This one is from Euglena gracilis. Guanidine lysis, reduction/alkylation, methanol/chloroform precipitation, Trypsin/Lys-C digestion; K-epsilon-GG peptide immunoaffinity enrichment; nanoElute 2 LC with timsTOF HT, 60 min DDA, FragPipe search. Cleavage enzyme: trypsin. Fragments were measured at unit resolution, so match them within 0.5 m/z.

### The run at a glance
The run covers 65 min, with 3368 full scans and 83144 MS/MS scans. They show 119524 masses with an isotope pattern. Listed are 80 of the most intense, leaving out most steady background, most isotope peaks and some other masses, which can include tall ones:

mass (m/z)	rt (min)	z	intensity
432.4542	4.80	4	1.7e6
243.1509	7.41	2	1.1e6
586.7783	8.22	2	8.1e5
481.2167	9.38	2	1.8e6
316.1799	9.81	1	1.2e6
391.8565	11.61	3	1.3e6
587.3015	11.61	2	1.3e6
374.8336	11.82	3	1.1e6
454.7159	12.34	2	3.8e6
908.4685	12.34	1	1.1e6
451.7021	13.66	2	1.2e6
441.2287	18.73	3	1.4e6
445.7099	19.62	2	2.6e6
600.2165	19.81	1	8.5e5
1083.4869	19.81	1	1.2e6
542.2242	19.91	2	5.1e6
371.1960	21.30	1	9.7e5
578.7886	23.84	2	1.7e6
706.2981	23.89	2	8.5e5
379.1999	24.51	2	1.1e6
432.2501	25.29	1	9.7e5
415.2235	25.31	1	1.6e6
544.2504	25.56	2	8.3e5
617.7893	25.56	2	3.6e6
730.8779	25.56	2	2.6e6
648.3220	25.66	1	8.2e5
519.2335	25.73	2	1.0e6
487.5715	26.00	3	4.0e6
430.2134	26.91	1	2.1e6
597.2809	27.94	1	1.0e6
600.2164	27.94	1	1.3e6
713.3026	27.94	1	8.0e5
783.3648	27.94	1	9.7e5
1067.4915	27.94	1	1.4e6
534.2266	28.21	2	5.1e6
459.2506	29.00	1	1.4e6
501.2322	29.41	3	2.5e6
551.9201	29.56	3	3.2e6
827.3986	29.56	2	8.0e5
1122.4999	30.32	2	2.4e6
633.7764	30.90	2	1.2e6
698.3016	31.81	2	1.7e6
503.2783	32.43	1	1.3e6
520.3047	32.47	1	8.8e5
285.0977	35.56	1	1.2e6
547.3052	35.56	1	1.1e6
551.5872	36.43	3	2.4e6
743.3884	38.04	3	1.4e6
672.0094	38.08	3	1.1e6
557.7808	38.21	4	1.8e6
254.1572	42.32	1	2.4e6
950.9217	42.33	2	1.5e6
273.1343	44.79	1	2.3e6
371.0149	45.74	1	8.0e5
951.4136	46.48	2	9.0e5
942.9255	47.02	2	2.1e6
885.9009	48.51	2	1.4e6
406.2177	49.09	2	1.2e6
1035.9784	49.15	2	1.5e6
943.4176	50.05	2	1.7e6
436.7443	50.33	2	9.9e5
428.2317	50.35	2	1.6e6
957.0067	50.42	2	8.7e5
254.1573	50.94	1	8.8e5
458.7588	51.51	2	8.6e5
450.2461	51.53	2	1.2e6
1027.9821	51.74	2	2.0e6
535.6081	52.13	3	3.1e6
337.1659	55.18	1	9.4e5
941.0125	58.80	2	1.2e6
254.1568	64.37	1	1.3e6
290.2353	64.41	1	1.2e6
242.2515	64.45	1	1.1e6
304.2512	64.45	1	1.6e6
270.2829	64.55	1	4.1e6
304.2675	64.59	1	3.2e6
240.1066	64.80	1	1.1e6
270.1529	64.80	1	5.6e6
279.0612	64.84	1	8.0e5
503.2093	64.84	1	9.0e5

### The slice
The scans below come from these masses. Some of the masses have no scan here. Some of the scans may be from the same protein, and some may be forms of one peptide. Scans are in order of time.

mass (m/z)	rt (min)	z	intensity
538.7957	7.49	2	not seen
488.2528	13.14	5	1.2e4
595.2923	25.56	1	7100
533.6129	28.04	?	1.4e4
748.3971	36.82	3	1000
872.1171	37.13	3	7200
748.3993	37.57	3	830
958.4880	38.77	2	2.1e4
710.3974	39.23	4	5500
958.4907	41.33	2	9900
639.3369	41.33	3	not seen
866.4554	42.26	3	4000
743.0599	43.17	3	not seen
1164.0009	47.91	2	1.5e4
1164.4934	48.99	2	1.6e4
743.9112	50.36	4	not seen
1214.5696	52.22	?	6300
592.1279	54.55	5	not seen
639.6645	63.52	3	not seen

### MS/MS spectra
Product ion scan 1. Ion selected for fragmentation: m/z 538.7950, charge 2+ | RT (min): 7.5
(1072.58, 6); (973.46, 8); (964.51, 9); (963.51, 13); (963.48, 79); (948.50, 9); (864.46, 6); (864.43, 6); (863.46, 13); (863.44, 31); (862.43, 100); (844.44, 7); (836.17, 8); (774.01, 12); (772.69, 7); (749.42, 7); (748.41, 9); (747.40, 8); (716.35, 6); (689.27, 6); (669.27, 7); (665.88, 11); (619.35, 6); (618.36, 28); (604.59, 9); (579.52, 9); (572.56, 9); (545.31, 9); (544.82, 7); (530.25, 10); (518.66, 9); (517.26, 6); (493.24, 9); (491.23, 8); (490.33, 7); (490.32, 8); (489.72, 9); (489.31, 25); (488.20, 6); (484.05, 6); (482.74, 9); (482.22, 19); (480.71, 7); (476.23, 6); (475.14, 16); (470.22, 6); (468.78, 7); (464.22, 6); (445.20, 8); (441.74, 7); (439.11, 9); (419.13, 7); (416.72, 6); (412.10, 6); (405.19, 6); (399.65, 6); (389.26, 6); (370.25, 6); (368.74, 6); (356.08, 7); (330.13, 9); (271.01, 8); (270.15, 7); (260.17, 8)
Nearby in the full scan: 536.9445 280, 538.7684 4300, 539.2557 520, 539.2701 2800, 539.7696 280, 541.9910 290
Peak assignments:
mz,ion
260.17,y2
330.13,b3
370.25,y3-H2O
482.22,y8(2+)
489.31,y4
618.36,y5
619.35,y5 13C
689.27,b6
747.40,y6
844.44,y7-H2O
862.43,y7
863.44,y7 13C
963.48,y8
Rank 1: LTDEETKLK (99%)

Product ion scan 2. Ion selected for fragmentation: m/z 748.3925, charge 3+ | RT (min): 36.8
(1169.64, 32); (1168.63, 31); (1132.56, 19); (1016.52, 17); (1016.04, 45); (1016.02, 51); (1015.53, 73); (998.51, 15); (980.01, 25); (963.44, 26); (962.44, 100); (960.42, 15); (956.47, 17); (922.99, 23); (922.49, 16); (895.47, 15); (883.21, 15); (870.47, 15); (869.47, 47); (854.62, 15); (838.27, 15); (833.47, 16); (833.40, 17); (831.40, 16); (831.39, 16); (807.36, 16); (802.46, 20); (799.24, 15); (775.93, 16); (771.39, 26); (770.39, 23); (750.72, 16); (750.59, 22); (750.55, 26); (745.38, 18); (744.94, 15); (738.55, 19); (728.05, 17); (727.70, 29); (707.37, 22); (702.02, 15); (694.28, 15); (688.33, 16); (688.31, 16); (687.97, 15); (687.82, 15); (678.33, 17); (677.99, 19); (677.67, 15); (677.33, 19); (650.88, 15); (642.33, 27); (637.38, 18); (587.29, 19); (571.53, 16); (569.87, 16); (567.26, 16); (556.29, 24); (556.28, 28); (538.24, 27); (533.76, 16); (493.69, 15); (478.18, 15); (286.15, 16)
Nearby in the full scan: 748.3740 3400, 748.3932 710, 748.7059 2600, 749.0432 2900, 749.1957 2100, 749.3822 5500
Peak assignments:
mz,ion
538.24,b10(2+) or y5-NH3
556.28,y10(2+)
567.26,b11(2+)
642.33,y6
688.33,b13(2+)
707.37,y13(2+)
770.39,y7
831.39,b8
869.47,y8
870.47,y8 13C
962.44,b9
963.44,b9 13C
998.51,y9
1132.56,b11
1168.63,y11
Rank 1: NGRLAM[Oxidation]TAMLGLEVQSHITGK (40%); else NGRLAM[Oxidation]TAMLGLEVQSHLTGK (40%); else NGRLAMTAM[Oxidation]LGLEVQSHITGK (10%)

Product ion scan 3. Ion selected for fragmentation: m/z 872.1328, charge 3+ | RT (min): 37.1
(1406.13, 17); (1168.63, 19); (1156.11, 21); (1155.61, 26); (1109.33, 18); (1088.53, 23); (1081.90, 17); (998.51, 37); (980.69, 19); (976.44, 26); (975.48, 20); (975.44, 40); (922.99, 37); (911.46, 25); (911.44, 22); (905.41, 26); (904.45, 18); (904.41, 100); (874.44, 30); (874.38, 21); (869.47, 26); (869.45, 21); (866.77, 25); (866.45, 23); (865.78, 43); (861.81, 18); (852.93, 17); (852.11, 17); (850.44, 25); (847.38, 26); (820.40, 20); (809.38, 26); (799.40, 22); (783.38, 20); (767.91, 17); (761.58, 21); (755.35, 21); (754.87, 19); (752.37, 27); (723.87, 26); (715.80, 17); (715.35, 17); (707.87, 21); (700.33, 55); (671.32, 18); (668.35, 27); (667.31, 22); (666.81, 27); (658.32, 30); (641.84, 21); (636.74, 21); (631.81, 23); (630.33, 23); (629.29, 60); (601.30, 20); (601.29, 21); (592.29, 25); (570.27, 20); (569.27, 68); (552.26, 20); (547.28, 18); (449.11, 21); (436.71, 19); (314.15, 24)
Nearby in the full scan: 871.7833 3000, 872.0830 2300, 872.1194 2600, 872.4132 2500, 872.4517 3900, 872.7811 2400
Peak assignments:
mz,ion
641.84,y12(2+)
667.31,b12(2+)
723.87,b13(2+)
752.37,b14(2+) or y7-H2O
809.38,b15(2+)
869.47,y8
922.99,b17(2+)
998.51,y9
1155.61,b21(2+)
1168.63,y11
Rank 1: EIKN[Deamidated]GRLAM[Oxidation]TAMLGLEVQSHITGK (70%)

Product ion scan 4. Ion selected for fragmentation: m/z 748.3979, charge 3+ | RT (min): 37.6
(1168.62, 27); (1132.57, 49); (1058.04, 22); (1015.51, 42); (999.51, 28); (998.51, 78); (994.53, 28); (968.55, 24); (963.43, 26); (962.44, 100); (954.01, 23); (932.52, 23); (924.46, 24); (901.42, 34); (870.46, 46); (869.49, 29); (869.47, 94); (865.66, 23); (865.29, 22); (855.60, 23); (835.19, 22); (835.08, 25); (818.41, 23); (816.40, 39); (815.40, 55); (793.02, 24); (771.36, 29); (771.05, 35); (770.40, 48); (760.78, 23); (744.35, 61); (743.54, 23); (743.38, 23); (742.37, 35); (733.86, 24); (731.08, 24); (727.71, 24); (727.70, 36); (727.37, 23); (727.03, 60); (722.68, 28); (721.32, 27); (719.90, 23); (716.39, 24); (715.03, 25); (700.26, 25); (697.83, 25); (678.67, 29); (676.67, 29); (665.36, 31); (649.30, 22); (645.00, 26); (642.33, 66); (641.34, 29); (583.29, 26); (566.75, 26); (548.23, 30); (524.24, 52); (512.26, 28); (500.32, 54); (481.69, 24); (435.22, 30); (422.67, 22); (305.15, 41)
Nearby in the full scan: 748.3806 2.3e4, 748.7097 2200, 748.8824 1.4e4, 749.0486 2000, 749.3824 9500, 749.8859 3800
Peak assignments:
mz,ion
305.15,y3
435.22,y8(2+)
481.69,b9(2+)
512.26,b5
566.75,b11(2+)
641.34,y12(2+)
642.33,y6
715.03,y13(2+)
716.39,a7
727.37,b7-NH3
742.37,precursor-H2O(3+)
744.35,b7
770.40,y7
815.40,b8
869.47,y8
962.44,b9
963.43,b9 13C
998.51,y9
999.51,y9 13C
1132.57,b11
1168.62,y11
Rank 1: NGRLAMTAM[Oxidation]LGLEVQSHITGK (40%); else NGRLAMTAM[Oxidation]LGLEVQSHLTGK (40%); else NGRLAM[Oxidation]TAMLGLEVQSHITGK (20%)

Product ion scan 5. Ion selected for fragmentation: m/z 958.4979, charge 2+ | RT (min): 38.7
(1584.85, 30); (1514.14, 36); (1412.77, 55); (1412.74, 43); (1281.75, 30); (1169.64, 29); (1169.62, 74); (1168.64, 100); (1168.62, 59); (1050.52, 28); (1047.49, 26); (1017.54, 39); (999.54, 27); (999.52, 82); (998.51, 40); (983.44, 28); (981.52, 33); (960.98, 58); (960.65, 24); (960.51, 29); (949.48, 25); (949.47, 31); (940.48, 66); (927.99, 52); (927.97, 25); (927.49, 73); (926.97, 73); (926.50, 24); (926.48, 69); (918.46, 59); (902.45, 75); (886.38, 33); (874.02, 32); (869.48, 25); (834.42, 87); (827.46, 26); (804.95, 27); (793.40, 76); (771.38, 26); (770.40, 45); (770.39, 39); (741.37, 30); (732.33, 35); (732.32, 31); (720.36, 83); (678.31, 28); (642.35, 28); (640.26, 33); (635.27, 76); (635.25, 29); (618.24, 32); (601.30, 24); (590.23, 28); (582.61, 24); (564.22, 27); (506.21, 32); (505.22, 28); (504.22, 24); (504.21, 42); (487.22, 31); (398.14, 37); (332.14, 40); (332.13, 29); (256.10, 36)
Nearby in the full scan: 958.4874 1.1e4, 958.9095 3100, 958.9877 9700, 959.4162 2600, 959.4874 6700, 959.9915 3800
Peak assignments:
mz,ion
332.14,b3
504.21,b5
635.27,b6
642.35,y6
720.36,a7
770.40,y7
771.38,y7 13C
793.40,y15(2+)
869.48,y8
902.45,y17(2+)
918.46,b9
949.47,precursor-H2O(2+)
998.51,y9
1047.49,b10
1168.64,y11
1169.62,y11 13C
1281.75,y12
1412.77,y13
1584.85,y15
Rank 1: LAM[Oxidation]TAMLGLEVQSHITGK (50%); else LAM[Oxidation]TAMLGLEVQSHLTGK (50%)
The sequence fits with Ile and with Leu.

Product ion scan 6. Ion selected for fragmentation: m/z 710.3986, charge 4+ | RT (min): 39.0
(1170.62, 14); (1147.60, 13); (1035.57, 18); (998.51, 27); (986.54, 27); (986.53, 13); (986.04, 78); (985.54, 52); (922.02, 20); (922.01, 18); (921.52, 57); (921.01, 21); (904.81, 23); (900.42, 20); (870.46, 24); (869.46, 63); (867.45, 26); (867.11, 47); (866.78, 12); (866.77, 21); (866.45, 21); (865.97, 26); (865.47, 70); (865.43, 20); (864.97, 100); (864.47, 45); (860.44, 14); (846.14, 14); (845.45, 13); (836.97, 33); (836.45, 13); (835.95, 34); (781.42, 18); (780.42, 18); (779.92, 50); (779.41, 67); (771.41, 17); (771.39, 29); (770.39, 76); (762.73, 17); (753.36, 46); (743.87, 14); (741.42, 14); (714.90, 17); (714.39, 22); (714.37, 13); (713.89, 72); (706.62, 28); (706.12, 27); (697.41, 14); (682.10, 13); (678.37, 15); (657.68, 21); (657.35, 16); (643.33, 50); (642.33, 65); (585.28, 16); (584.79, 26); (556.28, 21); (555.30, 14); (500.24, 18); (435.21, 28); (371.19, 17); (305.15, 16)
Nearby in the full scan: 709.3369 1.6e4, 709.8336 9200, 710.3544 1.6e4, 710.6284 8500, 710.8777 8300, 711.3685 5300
Peak assignments:
mz,ion
305.15,y3
371.19,b3
435.21,y8(2+)
555.30,y5
556.28,y10(2+)
642.33,y6
678.37,b12(2+)
706.12,precursor-H2O(4+)
713.89,b13(2+)
770.39,y7
771.39,y7 13C
779.41,b14(2+)
835.95,b15(2+)
864.97,b16(2+)
869.46,y8
870.46,y8 13C
921.01,b17(2+)
986.04,b18(2+)
998.51,y9
1035.57,b9-NH3 or b19(2+)
Rank 1: LKEIKNGRLAMTAMLGLEVQSHITGK (50%); else LKEIKNGRLAMTAMLGLEVQSHLTGK (50%)
The sequence fits with Ile and with Leu.

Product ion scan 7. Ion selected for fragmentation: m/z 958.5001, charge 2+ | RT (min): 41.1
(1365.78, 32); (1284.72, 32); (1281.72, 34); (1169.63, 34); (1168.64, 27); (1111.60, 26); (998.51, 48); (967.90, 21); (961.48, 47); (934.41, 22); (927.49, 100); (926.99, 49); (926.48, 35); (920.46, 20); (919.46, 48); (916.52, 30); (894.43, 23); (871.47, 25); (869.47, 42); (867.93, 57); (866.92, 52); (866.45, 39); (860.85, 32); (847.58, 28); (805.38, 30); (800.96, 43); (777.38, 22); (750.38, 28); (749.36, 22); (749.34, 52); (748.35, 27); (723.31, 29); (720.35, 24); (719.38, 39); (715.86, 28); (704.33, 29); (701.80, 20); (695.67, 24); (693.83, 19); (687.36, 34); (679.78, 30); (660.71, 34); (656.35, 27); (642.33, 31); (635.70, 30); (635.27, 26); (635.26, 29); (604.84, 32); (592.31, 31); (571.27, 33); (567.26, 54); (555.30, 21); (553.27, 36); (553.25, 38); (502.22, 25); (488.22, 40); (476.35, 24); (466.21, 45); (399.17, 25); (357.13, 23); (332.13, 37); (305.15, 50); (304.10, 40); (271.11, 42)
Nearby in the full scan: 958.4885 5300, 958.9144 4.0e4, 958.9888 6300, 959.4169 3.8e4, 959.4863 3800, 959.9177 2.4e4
Peak assignments:
mz,ion
305.15,y3
399.17,b4-H2O
488.22,b5
555.30,y5
635.26,b6
642.33,y6
748.35,b7
777.38,a8
800.96,y15(2+)
805.38,b8
866.92,y16(2+)
869.47,y8
998.51,y9
1111.60,y10
1168.64,y11
1281.72,y12
Rank 1: LAMTAM[Oxidation]LGLEVQSHITGK (50%); else LAMTAM[Oxidation]LGLEVQSHLTGK (50%)
The sequence fits with Ile and with Leu.

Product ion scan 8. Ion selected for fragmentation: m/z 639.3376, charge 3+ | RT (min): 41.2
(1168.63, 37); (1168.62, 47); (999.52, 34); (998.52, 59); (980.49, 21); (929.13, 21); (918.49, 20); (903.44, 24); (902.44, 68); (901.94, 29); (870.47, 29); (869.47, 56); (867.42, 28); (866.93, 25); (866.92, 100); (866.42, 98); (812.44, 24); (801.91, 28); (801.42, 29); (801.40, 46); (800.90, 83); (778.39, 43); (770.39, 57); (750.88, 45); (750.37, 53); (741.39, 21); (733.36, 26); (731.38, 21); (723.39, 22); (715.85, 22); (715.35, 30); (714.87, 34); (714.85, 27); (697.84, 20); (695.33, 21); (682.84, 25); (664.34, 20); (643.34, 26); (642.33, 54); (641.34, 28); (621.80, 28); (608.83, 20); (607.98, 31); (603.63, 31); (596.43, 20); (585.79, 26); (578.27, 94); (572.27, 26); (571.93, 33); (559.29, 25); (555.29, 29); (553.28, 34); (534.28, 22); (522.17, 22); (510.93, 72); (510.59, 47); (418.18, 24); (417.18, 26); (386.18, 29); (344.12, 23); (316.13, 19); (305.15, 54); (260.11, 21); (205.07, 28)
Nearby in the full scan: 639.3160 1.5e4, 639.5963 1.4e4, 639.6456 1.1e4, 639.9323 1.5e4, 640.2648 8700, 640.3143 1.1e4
Peak assignments:
mz,ion
305.15,y3
316.13,b3
417.18,b4
534.28,y15(3+)
555.29,y5
578.27,y16(3+)
641.34,y12(2+)
642.33,y6
643.34,y6 13C
714.87,y13(2+)
750.88,y14(2+)
770.39,y7
800.90,y15(2+)
866.92,y16(2+)
869.47,y8
870.47,y8 13C
902.44,y17(2+)
918.49,b9
980.49,y9-H2O
998.52,y9
999.52,y9 13C
1168.62,y11
Rank 1: LAMTAM[Oxidation]LGLEVQSHITGK (50%); else LAMTAM[Oxidation]LGLEVQSHLTGK (50%)
The sequence fits with Ile and with Leu.

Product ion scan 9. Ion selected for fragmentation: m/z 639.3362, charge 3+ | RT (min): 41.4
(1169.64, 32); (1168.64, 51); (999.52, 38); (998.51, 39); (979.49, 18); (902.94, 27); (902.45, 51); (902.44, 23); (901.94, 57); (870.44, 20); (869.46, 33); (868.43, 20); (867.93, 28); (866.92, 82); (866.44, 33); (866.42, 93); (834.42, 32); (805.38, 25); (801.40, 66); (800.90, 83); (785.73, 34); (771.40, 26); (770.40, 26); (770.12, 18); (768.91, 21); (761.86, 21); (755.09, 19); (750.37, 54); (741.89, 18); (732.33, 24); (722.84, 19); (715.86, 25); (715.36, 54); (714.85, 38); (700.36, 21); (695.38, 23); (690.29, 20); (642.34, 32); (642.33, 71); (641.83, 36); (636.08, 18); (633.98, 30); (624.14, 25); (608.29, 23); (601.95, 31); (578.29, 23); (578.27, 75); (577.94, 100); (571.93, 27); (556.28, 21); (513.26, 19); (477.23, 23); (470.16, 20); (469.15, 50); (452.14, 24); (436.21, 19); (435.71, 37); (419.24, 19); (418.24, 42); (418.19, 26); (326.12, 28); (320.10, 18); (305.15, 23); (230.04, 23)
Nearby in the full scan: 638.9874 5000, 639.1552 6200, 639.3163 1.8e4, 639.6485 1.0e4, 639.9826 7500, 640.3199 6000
Peak assignments:
mz,ion
305.15,y3
418.24,y4
477.23,y13(3+)
556.28,y10(2+)
577.94,y16(3+)
601.95,y17(3+)
641.83,y12(2+)
642.33,y6
715.36,y13(2+)
770.40,y7
800.90,y15(2+)
805.38,b8
866.42,y16(2+)
869.46,y8
870.44,y8 13C
901.94,y17(2+)
998.51,y9
1168.64,y11
1169.64,y11 13C
Rank 1: LAMTAM[Oxidation]LGLEVQSHITGK (50%); else LAMTAM[Oxidation]LGLEVQSHLTGK (50%)
The sequence fits with Ile and with Leu.

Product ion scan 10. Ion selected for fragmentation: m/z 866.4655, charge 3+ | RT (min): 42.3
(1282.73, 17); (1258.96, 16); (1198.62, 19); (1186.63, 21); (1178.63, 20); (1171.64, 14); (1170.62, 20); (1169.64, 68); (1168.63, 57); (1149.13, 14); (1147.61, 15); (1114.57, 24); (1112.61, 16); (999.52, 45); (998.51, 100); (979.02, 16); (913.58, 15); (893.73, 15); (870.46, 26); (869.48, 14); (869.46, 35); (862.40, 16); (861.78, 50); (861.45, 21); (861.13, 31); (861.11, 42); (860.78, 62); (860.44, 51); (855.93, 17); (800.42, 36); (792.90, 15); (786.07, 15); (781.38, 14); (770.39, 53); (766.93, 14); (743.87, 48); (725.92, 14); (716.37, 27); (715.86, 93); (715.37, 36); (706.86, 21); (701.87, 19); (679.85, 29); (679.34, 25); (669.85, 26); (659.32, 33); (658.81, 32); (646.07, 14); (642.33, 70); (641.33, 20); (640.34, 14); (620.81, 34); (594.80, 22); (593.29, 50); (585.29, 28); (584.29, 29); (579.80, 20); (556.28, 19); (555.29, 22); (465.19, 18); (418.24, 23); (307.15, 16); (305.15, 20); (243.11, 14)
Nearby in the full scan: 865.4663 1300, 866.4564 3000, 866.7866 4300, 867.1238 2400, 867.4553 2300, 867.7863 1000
Peak assignments:
mz,ion
243.11,b2
305.15,y3
418.24,y4
555.29,y5
593.29,b11(2+)
641.33,y12(2+)
642.33,y6
659.32,b12(2+)
715.86,b13(2+)
743.87,b14(2+)
770.39,y7
786.07,y22(3+)
792.90,y15(2+)
800.42,b15(2+)
855.93,b16-H2O(2+)
860.78,precursor-H2O(3+)
869.46,y8
979.02,b18(2+)
998.51,y9
999.52,y9 13C
1114.57,b10
1147.61,b21(2+)
1168.63,y11
1178.63,y22(2+)
Rank 1: EIKNGRLAMTAMLGLEVQSHITGK (50%); else EIKNGRLAMTAMLGLEVQSHLTGK (50%)
The sequence fits with Ile and with Leu.

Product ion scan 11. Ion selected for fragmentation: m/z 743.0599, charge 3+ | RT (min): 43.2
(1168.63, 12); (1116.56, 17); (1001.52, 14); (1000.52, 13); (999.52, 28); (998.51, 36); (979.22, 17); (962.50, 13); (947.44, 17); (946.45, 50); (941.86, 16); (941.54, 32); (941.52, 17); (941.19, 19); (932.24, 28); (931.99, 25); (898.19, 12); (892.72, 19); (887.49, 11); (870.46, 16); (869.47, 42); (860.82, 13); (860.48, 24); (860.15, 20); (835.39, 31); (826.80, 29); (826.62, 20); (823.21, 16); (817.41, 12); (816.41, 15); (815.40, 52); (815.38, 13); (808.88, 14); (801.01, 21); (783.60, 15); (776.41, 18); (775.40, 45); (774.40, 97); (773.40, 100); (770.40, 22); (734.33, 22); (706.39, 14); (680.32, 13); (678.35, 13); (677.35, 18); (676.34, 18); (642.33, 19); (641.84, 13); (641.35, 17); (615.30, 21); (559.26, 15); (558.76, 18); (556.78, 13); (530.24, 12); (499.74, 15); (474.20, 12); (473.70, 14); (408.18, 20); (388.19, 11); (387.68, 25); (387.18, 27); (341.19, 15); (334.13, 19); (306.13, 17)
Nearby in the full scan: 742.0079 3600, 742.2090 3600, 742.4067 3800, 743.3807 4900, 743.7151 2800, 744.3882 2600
Peak assignments:
mz,ion
408.18,b8(2+)
473.70,b9(2+)
499.74,y9(2+)
530.24,b10(2+)
556.78,y10(2+)
558.76,b11(2+)
615.30,b12(2+) or a6
641.35,y12(2+)
642.33,y6
770.40,y7
815.40,b8
816.41,b8 13C
869.47,y8
870.46,y8 13C
941.54,y18-H2O(2+)
946.45,b9
947.44,b9 13C
962.50,b18(2+)
998.51,y9
999.52,y9 13C
1116.56,b11
1168.63,y11
Rank 1: NGRLAMTAMLGLEVQSHITGK (45%); else NGRLAMTAMLGLEVQSHLTGK (45%)
The sequence fits with Ile and with Leu.

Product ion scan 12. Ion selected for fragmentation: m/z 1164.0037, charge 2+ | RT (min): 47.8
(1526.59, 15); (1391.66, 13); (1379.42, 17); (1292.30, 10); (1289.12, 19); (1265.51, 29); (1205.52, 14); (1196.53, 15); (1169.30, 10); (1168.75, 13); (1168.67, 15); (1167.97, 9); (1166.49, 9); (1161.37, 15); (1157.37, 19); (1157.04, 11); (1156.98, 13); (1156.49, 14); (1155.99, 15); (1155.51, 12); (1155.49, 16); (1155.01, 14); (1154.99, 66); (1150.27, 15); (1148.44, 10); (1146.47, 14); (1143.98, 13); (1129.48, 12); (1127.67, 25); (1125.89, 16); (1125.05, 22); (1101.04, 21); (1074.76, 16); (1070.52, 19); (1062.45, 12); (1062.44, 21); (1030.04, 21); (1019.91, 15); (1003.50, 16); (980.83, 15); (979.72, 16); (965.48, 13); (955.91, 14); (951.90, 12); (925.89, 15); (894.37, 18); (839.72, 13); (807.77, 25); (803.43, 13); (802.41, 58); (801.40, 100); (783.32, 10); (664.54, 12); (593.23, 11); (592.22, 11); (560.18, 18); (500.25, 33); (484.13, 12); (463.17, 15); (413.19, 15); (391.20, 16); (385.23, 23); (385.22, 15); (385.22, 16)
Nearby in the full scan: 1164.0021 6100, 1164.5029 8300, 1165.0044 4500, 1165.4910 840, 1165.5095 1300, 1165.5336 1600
Peak assignments:
mz,ion
385.23,y3
500.25,y4
592.22,b5
783.32,y7-H2O
801.40,y7
802.41,y7 13C
1148.44,b11
1154.99,precursor-H2O(2+)
1391.66,y12
1526.59,b14
Rank 1: GFSWNGDDGPDQSYPGFDPLR (90%)

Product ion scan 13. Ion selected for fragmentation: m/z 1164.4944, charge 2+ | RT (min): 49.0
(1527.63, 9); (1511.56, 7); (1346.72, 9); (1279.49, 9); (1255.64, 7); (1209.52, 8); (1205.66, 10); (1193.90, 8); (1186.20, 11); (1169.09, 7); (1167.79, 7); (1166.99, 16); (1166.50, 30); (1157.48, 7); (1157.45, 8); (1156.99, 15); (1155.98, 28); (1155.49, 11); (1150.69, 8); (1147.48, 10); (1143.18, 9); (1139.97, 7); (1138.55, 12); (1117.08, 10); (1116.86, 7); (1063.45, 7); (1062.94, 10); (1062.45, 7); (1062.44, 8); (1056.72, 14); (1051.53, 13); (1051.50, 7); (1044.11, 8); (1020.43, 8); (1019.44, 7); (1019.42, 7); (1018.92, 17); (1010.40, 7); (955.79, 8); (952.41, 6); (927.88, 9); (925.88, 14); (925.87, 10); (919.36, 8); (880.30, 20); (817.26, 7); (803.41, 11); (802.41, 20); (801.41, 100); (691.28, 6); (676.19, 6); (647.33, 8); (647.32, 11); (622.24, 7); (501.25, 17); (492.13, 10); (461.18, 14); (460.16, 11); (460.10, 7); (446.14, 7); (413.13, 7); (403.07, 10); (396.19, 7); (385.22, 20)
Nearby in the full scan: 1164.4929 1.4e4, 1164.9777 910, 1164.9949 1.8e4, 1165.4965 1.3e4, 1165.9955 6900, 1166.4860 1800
Peak assignments:
mz,ion
385.22,y3
460.16,b4-H2O
461.18,b4-NH3
622.24,a6
647.32,y5
801.41,y7
802.41,y7 13C
880.30,b8
919.36,b9-H2O
925.88,y17(2+)
1018.92,y18(2+)
1051.53,y9
1062.94,y19(2+)
1155.49,precursor-H2O(2+)
1527.63,b14
Rank 1: GFSWN[Deamidated]GDDGPDQSYPGFDPLR (80%)

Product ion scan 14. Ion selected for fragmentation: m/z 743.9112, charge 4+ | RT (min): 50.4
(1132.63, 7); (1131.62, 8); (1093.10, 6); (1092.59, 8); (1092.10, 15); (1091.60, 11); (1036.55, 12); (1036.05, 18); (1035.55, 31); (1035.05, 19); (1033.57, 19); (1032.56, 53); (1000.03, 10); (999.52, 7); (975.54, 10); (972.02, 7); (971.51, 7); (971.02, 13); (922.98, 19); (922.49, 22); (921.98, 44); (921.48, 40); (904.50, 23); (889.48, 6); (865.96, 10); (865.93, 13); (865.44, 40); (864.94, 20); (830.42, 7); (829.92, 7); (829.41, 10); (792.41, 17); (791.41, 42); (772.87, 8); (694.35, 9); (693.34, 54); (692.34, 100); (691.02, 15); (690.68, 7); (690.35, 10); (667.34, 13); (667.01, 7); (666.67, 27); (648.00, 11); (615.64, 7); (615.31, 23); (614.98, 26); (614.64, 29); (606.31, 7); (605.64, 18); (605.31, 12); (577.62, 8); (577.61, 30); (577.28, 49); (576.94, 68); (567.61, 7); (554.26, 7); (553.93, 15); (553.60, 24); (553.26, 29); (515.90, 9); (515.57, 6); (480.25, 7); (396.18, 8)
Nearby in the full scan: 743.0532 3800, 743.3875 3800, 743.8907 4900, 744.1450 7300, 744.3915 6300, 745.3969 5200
Peak assignments:
mz,ion
396.18,y7(2+)
480.25,y4
515.90,b13(3+)
553.60,b14(3+)
576.94,b15(3+)
615.31,b10(2+)
648.00,b17(3+)
692.34,y6
693.34,y6 13C
772.87,b13(2+)
791.41,y7
792.41,y7 13C
829.41,b14(2+) or y23(3+)
865.44,b15(2+)
904.50,y8
921.98,b16(2+)
971.02,b17(2+)
975.54,y9
1000.03,b18(2+)
1032.56,y10
1033.57,y10 13C
1035.55,b19(2+)
1092.10,b20(2+)
1131.62,y11
1132.63,y11 13C
Rank 1: M[Oxidation]RIAEVYHGRLAMLAIVGALVPDYLGK (60%); else MRIAEVYHGRLAM[Oxidation]LAIVGALVPDYLGK (30%)
The doubt is over which residue is modified.

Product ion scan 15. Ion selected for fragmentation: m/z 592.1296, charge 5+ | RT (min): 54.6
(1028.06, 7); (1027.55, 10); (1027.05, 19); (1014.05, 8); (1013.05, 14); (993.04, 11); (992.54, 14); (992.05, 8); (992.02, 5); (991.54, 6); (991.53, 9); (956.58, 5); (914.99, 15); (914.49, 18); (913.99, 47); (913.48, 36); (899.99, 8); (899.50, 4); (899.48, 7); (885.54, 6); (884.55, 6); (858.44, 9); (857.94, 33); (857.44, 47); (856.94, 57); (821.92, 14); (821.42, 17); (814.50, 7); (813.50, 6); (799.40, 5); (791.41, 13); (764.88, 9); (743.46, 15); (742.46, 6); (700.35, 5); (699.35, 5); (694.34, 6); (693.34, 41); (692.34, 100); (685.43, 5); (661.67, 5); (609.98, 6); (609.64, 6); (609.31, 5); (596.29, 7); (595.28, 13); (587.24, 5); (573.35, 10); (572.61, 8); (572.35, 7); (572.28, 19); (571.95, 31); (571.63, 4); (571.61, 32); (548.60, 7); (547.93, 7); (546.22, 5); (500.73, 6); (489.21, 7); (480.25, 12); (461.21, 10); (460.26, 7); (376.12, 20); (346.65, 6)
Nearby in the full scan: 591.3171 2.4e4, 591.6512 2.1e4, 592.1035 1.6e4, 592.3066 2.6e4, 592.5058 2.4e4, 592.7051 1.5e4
Peak assignments:
mz,ion
480.25,y4
571.61,b15(3+)
595.28,y5
692.34,y6
693.34,y6 13C
700.35,b6
764.88,b13(2+)
791.41,y7
821.42,b14(2+)
856.94,b15(2+)
913.99,b16(2+)
991.53,b18(2+)
1027.05,b19(2+)
Rank 1: MRIAEVYHGRLAMLAIVGALVPDYLGK (99%)

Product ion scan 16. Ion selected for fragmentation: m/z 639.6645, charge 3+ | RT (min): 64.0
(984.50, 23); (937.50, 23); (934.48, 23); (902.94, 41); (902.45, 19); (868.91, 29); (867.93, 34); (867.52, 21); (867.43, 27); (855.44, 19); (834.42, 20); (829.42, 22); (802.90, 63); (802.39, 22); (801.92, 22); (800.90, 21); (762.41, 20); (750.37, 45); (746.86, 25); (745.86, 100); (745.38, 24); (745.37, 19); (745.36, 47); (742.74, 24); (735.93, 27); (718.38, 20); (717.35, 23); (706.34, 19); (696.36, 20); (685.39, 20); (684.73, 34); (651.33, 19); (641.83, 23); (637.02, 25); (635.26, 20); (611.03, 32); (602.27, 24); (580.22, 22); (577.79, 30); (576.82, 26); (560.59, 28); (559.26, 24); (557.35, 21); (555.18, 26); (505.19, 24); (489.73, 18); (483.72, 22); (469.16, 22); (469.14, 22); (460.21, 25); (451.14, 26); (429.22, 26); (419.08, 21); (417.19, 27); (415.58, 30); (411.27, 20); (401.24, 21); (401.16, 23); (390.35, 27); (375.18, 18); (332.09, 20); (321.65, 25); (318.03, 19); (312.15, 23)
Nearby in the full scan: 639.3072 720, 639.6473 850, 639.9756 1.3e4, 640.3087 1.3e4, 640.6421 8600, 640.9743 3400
Peak assignments:
mz,ion
332.09,b3
555.18,y5
635.26,b6
641.83,y12(2+)
750.37,b14(2+)
902.94,y17(2+)
Rank 1: LAM[Oxidation]TAMLGLEVQ[Deamidated]SHITGK (15%); else LAM[Oxidation]TAMLGLEVQ[Deamidated]SHLTGK (15%)
The sequence fits with Ile and with Leu.

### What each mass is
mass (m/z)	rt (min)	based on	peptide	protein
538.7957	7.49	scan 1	LTDEETKLK	Chloroplast light-harvesting complex I protein Lhca1 (A4QPI5)
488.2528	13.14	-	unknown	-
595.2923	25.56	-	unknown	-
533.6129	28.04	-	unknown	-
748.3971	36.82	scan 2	NGRLAM[Oxidation]TAMLGLEVQSHITGK (site uncertain)	Chloroplast light-harvesting complex I protein Lhca1 (A4QPI5)
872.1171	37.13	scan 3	EIKN[Deamidated]GRLAM[Oxidation]TAMLGLEVQSHITGK (uncertain)	Chloroplast light-harvesting complex I protein Lhca1 (A4QPI5), if the peptide is right
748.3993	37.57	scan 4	NGRLAMTAM[Oxidation]LGLEVQSHITGK (site uncertain)	Chloroplast light-harvesting complex I protein Lhca1 (A4QPI5)
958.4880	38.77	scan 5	LAM[Oxidation]TAMLGLEVQSHITGK (I or L uncertain)	Chloroplast light-harvesting complex I protein Lhca1 (A4QPI5)
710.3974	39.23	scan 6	LKEIKNGRLAMTAMLGLEVQSHITGK (I or L uncertain)	Chloroplast light-harvesting complex I protein Lhca1 (A4QPI5)
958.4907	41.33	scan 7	LAMTAM[Oxidation]LGLEVQSHITGK (I or L uncertain)	Chloroplast light-harvesting complex I protein Lhca1 (A4QPI5)
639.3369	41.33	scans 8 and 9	LAMTAM[Oxidation]LGLEVQSHITGK (I or L uncertain)	Chloroplast light-harvesting complex I protein Lhca1 (A4QPI5)
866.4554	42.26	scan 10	EIKNGRLAMTAMLGLEVQSHITGK (I or L uncertain)	Chloroplast light-harvesting complex I protein Lhca1 (A4QPI5)
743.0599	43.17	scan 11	NGRLAMTAMLGLEVQSHITGK (I or L uncertain)	Chloroplast light-harvesting complex I protein Lhca1 (A4QPI5)
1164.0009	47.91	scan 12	GFSWNGDDGPDQSYPGFDPLR	Chloroplast light-harvesting complex I protein Lhca1 (A4QPI5)
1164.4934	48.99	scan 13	GFSWN[Deamidated]GDDGPDQSYPGFDPLR (uncertain)	Chloroplast light-harvesting complex I protein Lhca1 (A4QPI5), if the peptide is right
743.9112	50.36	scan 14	M[Oxidation]RIAEVYHGRLAMLAIVGALVPDYLGK (site uncertain)	Chloroplast light-harvesting complex I protein Lhca1 (A4QPI5)
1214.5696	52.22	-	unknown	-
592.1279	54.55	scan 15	MRIAEVYHGRLAMLAIVGALVPDYLGK	Chloroplast light-harvesting complex I protein Lhca1 (A4QPI5)
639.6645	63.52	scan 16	LAM[Oxidation]TAMLGLEVQ[Deamidated]SHITGK (only a guess)	Chloroplast light-harvesting complex I protein Lhca1 (A4QPI5), if the peptide is right

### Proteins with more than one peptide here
- Scans 1, 2, 4, 5, 6, 7, 8, 9, 10, 11, 12, 14 and 15: 7 peptides of Chloroplast light-harvesting complex I protein Lhca1 (A4QPI5, Euglena gracilis). These scans cover residues 255-308 and 387-413 of its 1081 residues. Scans 3, 13 and 16 may belong here too.